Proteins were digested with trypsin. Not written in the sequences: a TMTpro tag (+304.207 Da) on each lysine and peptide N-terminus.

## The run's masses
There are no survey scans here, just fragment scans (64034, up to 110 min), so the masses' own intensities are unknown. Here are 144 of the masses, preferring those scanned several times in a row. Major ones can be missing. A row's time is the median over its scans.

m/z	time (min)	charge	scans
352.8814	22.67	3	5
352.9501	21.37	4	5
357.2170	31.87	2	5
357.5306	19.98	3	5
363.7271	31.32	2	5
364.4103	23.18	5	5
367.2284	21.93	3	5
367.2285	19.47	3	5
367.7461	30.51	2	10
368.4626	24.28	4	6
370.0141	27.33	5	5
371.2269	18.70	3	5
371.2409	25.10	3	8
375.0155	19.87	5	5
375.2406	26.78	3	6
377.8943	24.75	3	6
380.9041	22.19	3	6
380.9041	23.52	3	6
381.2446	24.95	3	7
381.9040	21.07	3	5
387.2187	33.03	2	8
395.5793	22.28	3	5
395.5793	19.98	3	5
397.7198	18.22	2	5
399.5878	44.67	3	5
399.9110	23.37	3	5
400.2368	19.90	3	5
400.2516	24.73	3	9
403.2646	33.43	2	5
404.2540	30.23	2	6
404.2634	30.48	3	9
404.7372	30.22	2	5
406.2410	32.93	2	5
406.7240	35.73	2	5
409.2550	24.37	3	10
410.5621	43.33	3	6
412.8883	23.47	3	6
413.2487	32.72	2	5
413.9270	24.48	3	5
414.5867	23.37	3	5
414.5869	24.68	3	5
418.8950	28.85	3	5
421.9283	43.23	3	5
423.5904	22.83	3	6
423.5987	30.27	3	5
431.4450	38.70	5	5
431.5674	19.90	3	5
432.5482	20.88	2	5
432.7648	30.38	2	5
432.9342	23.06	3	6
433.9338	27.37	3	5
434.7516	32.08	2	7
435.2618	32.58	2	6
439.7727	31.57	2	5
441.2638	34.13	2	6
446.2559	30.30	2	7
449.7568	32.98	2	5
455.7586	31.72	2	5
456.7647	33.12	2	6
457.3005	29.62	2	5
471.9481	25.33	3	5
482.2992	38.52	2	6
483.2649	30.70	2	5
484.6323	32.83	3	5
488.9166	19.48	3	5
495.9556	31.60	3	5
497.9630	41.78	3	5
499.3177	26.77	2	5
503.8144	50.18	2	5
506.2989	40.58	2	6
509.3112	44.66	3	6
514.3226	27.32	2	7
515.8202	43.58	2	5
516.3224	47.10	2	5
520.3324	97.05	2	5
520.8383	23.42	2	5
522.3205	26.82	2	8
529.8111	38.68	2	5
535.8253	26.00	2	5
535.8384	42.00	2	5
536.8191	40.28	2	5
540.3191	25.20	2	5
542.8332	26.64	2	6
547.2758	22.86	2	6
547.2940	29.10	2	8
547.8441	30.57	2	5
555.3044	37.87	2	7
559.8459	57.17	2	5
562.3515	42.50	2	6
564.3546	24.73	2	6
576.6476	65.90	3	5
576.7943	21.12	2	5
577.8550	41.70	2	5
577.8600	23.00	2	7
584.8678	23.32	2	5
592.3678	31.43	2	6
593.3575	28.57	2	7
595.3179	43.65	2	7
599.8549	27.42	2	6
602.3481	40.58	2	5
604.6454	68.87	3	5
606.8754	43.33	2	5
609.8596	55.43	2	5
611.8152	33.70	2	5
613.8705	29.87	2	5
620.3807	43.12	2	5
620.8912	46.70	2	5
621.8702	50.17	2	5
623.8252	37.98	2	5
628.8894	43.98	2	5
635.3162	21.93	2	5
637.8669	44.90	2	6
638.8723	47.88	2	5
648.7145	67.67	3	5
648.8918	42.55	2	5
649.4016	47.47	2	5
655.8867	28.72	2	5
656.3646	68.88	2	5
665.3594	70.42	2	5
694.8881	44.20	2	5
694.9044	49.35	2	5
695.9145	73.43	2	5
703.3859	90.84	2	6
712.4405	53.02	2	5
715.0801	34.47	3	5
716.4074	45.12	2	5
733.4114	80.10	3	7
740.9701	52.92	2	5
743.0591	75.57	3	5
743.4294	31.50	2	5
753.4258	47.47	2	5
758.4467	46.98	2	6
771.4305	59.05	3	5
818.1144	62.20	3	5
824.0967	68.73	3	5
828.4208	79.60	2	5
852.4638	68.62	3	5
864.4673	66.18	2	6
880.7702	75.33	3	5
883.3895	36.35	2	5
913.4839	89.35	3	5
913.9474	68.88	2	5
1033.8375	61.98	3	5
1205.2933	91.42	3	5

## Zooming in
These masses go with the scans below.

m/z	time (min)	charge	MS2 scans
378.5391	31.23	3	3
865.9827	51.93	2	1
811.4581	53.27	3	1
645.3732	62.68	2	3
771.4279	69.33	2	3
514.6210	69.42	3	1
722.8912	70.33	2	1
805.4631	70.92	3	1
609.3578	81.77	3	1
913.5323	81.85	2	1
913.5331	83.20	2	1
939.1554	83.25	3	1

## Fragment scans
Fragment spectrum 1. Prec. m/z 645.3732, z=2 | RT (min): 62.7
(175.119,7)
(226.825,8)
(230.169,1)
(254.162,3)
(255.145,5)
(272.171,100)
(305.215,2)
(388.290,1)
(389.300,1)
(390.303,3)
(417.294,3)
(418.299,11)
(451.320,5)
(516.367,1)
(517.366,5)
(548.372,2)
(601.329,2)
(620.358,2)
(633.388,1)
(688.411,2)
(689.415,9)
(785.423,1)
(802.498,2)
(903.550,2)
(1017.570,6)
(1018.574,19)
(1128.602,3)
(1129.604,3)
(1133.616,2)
Top candidate: IVGDLTDPR - 99%
Peak identities: y1 = 175.119 | y2-H2O = 254.162 | y2-NH3 = 255.145 | y2 = 272.171 | cleaved tag = 305.215 | a1 = 390.303 | b1 = 418.299 | b2 = 517.366 | y5 = 601.329 | b4 = 689.415 | b5 = 802.498 | b6 = 903.550 | b7 = 1018.574

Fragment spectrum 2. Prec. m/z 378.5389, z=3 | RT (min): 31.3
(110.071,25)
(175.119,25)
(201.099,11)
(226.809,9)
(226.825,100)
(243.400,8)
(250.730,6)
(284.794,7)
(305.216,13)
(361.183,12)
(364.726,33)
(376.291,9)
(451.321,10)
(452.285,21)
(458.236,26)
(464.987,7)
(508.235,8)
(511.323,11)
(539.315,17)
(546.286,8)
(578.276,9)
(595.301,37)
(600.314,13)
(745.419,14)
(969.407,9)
Top candidate: FSHPGER - 98%
Peak identities: imm H = 110.071 | y1 = 175.119 | cleaved tag = 305.216 | y3 = 361.183 | b1 = 452.285 | y4 = 458.236 | a2 = 511.323 | b2 = 539.315 | y5 = 595.301

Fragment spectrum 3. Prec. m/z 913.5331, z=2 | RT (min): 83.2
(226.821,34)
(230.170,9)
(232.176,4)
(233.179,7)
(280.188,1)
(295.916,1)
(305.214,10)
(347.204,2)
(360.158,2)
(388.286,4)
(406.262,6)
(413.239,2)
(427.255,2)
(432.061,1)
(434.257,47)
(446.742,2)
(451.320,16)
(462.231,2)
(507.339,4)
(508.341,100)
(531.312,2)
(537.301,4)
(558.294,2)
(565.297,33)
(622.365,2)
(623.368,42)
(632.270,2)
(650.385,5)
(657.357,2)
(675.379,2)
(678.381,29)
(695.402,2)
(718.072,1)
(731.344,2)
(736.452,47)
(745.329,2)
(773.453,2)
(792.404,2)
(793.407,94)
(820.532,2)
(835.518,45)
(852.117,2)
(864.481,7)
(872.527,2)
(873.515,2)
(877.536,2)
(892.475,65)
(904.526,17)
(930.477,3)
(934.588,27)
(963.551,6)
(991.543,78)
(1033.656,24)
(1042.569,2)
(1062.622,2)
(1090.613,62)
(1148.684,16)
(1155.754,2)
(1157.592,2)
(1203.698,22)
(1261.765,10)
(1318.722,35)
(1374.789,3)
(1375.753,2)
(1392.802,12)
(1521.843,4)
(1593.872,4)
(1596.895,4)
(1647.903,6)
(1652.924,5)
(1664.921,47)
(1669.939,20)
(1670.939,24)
Top candidate: EMLDVVVIDGK - 99%
Peak identities: cleaved tag = 305.214 | internal-MLD = 360.158 | a1 = 406.262 | internal-DVVV = 413.239 | internal-LDVV = 427.255 | b1 = 434.257 | y1 = 451.320 | y2 = 508.341 | a2 = 537.301 | b2 = 565.297 | y3 = 623.368 | a3 = 650.385 | b3 = 678.381 | y4 = 736.452 | b4 = 793.407 | y5 = 835.518 | a5 = 864.481 | b5 = 892.475 | parent-H2O^2 = 904.526 | y6 = 934.588 | a6 = 963.551 | b6 = 991.543 | y7 = 1033.656 | a7 = 1062.622 | b7 = 1090.613 | y8 = 1148.684 | b8 = 1203.698 | y9 = 1261.765 | b9 = 1318.722 | y10-H2O = 1374.789 | b10 = 1375.753 | y10 = 1392.802

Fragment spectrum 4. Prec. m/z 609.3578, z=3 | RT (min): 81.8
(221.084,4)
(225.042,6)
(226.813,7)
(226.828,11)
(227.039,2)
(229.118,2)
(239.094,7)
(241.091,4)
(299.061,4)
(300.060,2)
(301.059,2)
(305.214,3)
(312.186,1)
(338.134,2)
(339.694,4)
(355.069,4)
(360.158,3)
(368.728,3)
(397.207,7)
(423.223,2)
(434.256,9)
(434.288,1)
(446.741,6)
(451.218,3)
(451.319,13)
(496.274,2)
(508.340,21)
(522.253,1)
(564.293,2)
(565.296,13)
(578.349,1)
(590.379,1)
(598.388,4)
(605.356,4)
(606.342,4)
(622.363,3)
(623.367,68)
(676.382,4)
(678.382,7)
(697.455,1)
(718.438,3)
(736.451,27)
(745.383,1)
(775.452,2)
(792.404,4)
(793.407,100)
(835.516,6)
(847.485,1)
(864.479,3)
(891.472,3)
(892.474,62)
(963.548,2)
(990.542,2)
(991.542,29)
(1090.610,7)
Same neutral mass as scan 3, in a different charge state. Shared peaks include scan 3's b5, b6, b7, y1, y2, y3, y4 and y5.
Top candidate: EMLDVVVIDGK - 99%
Peak identities: internal-LD = 229.118 | cleaved tag = 305.214 | y3^2 = 312.186 | internal-MLD = 360.158 | y4^2 = 368.728 | b1 = 434.256 | y1-NH3 = 434.288 | y1 = 451.319 | y2 = 508.340 | b2 = 565.296 | y3-H2O = 605.356 | y3-NH3 = 606.342 | y3 = 623.367 | b3 = 678.382 | y4-H2O = 718.438 | y4 = 736.451 | b4 = 793.407 | y5 = 835.516 | a5 = 864.479 | b5 = 892.474 | a6 = 963.548 | b6 = 991.542 | b7 = 1090.610

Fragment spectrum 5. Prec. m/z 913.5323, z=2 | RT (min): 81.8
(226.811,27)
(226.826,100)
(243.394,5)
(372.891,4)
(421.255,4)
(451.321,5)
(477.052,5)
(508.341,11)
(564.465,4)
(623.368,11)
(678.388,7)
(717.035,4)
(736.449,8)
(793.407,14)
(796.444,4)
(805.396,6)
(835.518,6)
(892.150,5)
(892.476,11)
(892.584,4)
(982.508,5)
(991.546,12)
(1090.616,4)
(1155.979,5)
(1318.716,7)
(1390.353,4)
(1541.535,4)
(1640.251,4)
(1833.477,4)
Same neutral mass as scan 4, at another charge and at about the same time. The peaks in common include scan 4's b5, b6, b7, y1, y2, y3, y4 and y5.
Top candidate: EMLDVVVIDGK - 99%
Peak identities: y1 = 451.321 | y2 = 508.341 | y3 = 623.368 | b3 = 678.388 | y4 = 736.449 | b4 = 793.407 | y5 = 835.518 | b5 = 892.476 | b6 = 991.546 | b7 = 1090.616 | b9 = 1318.716

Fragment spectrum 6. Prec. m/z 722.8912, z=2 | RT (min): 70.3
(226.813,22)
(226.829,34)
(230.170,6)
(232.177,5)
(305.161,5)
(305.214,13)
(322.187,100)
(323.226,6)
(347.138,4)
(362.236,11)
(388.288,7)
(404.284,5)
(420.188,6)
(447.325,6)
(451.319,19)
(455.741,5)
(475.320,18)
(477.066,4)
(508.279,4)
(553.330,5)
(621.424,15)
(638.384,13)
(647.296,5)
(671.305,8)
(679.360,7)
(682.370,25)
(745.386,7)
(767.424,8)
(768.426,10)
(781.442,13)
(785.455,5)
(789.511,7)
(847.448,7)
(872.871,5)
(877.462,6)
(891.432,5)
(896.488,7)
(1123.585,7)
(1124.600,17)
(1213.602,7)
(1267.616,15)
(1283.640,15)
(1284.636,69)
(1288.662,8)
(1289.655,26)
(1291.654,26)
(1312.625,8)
Top candidate: GIYEQLDFR - 95%
Peak identities: y2-NH3 = 305.161 | cleaved tag = 305.214 | y2 = 322.187 | b1 = 362.236 | y3-NH3 = 420.188 | a2 = 447.325 | b2 = 475.320 | b3 = 638.384 | b4 = 767.424 | b7 = 1123.585

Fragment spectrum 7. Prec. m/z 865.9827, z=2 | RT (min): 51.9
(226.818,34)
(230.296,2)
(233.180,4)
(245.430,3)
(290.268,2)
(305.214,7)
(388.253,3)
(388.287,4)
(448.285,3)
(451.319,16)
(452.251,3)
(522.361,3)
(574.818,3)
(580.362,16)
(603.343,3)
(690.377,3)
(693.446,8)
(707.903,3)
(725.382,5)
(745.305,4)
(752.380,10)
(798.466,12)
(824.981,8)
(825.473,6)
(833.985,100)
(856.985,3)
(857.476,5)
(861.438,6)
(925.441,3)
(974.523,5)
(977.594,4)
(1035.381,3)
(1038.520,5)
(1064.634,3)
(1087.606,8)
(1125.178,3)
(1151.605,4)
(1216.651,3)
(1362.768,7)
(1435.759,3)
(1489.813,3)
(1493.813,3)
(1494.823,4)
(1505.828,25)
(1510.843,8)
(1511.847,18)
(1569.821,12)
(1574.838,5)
Top candidate: M[+15.9949]NTSGNLIEK - 99%
Peak identities: cleaved tag = 305.214 | y1 = 451.319 | b1 = 452.251 | y2 = 580.362 | b3-CH4SO = 603.343 | b4-CH4SO = 690.377 | y3 = 693.446 | parent-CH4SO^2 = 833.985 | parent-H2O^2 = 856.985 | parent-NH3^2 = 857.476 | b6-CH4SO = 861.438 | b6 = 925.441 | b7-CH4SO = 974.523 | y6 = 977.594 | b7 = 1038.520 | y7 = 1064.634 | b8-CH4SO = 1087.606 | b8 = 1151.605 | b9-CH4SO = 1216.651

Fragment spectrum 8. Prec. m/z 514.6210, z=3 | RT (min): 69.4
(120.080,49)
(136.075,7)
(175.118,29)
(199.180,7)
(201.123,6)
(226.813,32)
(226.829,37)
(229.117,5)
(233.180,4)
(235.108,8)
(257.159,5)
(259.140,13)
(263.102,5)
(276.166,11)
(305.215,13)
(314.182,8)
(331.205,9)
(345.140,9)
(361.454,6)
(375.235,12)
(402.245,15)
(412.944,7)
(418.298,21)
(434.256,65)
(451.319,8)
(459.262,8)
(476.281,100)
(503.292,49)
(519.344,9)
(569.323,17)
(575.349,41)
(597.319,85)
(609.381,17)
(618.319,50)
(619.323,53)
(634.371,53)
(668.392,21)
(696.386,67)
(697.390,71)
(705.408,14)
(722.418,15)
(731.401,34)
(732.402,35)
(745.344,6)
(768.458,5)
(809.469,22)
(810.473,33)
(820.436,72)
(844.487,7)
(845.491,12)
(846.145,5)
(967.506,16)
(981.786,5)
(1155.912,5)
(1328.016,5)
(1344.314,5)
Top candidate: LTDADFVTVTR - 99%
Peak identities: imm F = 120.080 | y1 = 175.118 | y2-NH3 = 259.140 | y2 = 276.166 | cleaved tag = 305.215 | y3 = 375.235 | b1 = 418.298 | y4 = 476.281 | b2 = 519.344 | y5 = 575.349 | b3 = 634.371 | b4 = 705.408 | y6 = 722.418 | b5 = 820.436 | b6 = 967.506
Probably mixed in: EYVLIDTAGVR, charge 3, m/z 513.96; its peaks: y3 = 331.205 | y4 = 402.245 | y5 = 503.292 | b2 = 597.319 | y6 = 618.319 | b3 = 696.386 | y7 = 731.401 | b4 = 809.469 | y8 = 844.487

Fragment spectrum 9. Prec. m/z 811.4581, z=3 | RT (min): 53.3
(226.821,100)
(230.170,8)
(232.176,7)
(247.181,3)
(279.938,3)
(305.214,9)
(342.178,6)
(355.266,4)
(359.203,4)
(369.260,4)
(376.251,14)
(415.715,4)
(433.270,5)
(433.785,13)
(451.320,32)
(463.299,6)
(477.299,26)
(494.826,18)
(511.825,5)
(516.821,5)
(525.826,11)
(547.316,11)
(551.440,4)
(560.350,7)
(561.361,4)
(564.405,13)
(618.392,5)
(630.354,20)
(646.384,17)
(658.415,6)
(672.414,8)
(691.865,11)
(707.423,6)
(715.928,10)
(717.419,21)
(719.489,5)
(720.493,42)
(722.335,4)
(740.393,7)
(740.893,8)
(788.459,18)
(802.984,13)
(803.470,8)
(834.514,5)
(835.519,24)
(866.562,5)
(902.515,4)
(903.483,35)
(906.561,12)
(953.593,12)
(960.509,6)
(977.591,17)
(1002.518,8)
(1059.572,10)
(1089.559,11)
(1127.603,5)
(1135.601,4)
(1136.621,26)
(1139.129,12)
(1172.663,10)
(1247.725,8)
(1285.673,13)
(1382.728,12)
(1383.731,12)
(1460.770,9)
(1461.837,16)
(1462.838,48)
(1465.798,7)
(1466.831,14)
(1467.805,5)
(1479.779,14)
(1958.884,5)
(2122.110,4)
Top candidate: KESPPPVSVSADVATPSR - 99%
Peak identities: cleaved tag = 305.214 | y3-NH3 = 342.178 | y3 = 359.203 | b1^2 = 369.260 | b2^2 = 433.785 | b3^2 = 477.299 | b4-H2O^2 = 516.821 | b4^2 = 525.826 | y6 = 630.354 | b7^2 = 672.414 | y14^2 = 691.865 | b8-NH3^2 = 707.423 | b8^2 = 715.928 | y15^2 = 740.393 | y15^2 13C = 740.893 | b2 = 866.562 | b3 = 953.593 | y10 = 1002.518 | y11 = 1089.559 | y13 = 1285.673 | y14 = 1382.728 | y14 13C = 1383.731 | y15 = 1479.779
Probably mixed in: AGNVAADGVIK, charge 2, m/z 811.99; its peaks: b2 = 433.270 | y1 = 451.320 | b3 = 547.316 | y2 = 564.405 | b4 = 646.384 | b5 = 717.419 | y4 = 720.493 | b6 = 788.459 | y5 = 835.519 | b7 = 903.483 | y6 = 906.561 | b8 = 960.509 | y7 = 977.591 | b9 = 1059.572 | b10 = 1172.663 | y10 = 1247.725

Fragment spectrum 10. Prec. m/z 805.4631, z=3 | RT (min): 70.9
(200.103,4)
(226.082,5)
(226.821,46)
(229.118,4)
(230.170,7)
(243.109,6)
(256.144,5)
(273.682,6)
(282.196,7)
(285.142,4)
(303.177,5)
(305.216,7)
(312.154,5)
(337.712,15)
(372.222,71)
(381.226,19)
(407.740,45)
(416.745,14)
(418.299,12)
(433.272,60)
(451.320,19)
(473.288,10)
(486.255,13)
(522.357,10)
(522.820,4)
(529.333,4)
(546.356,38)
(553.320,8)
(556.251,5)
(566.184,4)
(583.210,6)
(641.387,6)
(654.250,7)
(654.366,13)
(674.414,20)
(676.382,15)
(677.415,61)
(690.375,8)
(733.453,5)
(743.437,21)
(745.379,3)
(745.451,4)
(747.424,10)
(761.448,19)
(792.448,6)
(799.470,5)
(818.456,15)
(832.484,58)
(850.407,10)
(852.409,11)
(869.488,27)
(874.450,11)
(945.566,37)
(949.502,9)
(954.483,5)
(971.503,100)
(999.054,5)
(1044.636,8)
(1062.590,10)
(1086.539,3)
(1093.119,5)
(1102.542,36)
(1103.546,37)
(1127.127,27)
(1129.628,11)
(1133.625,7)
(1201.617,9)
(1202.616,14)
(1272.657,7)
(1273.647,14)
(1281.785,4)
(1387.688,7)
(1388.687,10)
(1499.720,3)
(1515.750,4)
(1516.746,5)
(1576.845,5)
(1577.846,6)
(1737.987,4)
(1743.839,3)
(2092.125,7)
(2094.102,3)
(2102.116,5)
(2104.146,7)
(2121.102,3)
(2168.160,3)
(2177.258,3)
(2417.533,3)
Top candidate: IEEAAMLAGKDPEK - 99%
Peak identities: cleaved tag = 305.216 | b1 = 418.299 | y1 = 451.320 | b2-H2O = 529.333 | y6^2 = 641.387 | b3 = 676.382 | y3 = 677.415 | y8^2 = 733.453 | b4 = 747.424 | y4 = 792.448 | parent-H2O^3 = 799.470 | b5 = 818.456 | b11^2 = 869.488 | b6 = 949.502 | y13^2 = 999.054 | b7 = 1062.590 | b8 = 1133.625 | y6 = 1281.785 | b11 = 1737.987
Probably mixed in: QLQSALVETAQNNQDAVMPGYTHLQR, charge 4, m/z 804.91; its peaks: y2 = 303.177 | b2 = 546.356 | y4 = 553.320 | b3 = 674.414 | b4 = 761.448 | b5 = 832.484 | b6 = 945.566 | y8 = 971.503 | b7 = 1044.636 | y10 = 1201.617 | y11 = 1272.657 | y12 = 1387.688 | y13 = 1515.750 | y15 = 1743.839

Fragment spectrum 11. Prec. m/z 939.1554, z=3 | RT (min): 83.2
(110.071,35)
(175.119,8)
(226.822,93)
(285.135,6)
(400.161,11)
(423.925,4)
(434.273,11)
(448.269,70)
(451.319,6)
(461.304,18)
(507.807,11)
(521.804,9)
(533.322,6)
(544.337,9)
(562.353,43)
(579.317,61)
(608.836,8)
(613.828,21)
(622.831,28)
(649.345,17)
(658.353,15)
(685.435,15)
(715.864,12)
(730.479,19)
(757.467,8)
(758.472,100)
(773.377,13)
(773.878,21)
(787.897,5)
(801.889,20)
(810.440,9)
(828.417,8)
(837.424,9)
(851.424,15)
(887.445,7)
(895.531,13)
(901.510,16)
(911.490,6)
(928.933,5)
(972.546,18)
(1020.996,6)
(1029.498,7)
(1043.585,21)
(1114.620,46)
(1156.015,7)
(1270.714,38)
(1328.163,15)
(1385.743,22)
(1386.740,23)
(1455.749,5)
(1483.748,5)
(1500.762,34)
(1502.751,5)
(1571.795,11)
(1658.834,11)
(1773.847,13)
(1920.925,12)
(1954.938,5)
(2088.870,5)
Top candidate: GVTPVHFDSAN[+0.9840]DGVAAASEAVNLLR - 99%
Peak identities: imm H = 110.071 | y1 = 175.119 | internal-HF = 285.135 | internal-HFD = 400.161 | b6^2 = 448.269 | b2 = 461.304 | b7^2 = 521.804 | b3-H2O = 544.337 | b3 = 562.353 | b8^2 = 579.317 | b9-H2O^2 = 613.828 | b9^2 = 622.831 | b10-H2O^2 = 649.345 | b10^2 = 658.353 | y6 = 685.435 | b11^2 = 715.864 | a5 = 730.479 | b5 = 758.472 | b12^2 = 773.377 | b12^2 13C = 773.878 | b13^2 = 801.889 | b14^2 = 851.424 | b6 = 895.531 | y8 = 901.510 | y9 = 972.546 | y20^2 = 1029.498 | y10 = 1043.585 | y11 = 1114.620 | y13 = 1270.714 | y14 = 1385.743 | y14 13C = 1386.740 | y15-NH3 = 1483.748 | y15 = 1500.762 | y16 = 1571.795 | y17 = 1658.834 | y18 = 1773.847 | y19 = 1920.925

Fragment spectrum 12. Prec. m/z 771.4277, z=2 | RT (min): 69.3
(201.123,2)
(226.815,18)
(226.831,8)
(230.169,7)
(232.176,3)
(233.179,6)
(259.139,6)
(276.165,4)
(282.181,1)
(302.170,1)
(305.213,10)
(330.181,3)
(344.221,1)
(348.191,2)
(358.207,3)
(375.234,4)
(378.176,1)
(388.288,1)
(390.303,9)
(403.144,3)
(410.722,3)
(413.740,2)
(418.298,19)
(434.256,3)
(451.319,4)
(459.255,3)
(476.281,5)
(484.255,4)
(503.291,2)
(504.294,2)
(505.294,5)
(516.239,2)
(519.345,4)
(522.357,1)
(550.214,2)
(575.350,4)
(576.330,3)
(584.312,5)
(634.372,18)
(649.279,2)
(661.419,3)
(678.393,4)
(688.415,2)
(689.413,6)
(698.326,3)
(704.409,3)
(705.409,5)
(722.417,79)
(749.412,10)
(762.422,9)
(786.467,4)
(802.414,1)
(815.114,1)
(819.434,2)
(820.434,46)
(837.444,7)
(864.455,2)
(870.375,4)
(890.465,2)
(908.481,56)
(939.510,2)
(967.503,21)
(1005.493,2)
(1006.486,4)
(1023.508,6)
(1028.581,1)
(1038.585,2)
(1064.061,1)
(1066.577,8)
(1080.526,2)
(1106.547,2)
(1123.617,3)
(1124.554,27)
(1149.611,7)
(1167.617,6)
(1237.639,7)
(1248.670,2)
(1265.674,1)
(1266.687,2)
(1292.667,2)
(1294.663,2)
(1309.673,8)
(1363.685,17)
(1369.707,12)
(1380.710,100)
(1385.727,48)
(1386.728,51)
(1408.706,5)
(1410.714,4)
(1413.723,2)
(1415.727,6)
Same neutral mass as scan 8, in a different charge state and at about the same time. Shared peaks include scan 8's b4, b5, b6, y2, y3, y4, y5 and y6.
Top candidate: LTDADFVTVTR - 99%
Peak identities: internal-VT = 201.123 | y2-NH3 = 259.139 | y2 = 276.165 | internal-TVT = 302.170 | cleaved tag = 305.213 | internal-FVT-H2O = 330.181 | internal-FVT = 348.191 | y3-NH3 = 358.207 | y3 = 375.234 | a1 = 390.303 | internal-TDAD = 403.144 | b1 = 418.298 | y4-NH3 = 459.255 | y4 = 476.281 | b2 = 519.345 | y5 = 575.350 | b3 = 634.372 | y6-H2O = 704.409 | b4 = 705.409 | y6 = 722.417 | parent-H2O^2 = 762.422 | y7-H2O = 819.434 | b5 = 820.434 | y7 = 837.444 | y8-H2O = 890.465 | y8 = 908.481 | a6 = 939.510 | b6 = 967.503 | y9-H2O = 1005.493 | y9-NH3 = 1006.486 | y9 = 1023.508 | b7 = 1066.577 | y10-H2O = 1106.547 | y10 = 1124.554 | b8-H2O = 1149.611 | b8 = 1167.617 | b9-H2O = 1248.670 | b9 = 1266.687

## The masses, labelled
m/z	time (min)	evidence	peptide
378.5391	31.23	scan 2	FSHPGER
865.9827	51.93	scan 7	M[+15.9949]NTSGNLIEK
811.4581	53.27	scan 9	KESPPPVSVSADVATPSR
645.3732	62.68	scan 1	IVGDLTDPR
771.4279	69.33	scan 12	LTDADFVTVTR
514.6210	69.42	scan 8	LTDADFVTVTR
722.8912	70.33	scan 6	GIYEQLDFR
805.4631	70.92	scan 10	IEEAAMLAGKDPEK
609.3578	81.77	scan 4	EMLDVVVIDGK
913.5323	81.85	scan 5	EMLDVVVIDGK
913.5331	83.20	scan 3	EMLDVVVIDGK
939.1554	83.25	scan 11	GVTPVHFDSAN[+0.9840]DGVAAASEAVNLLR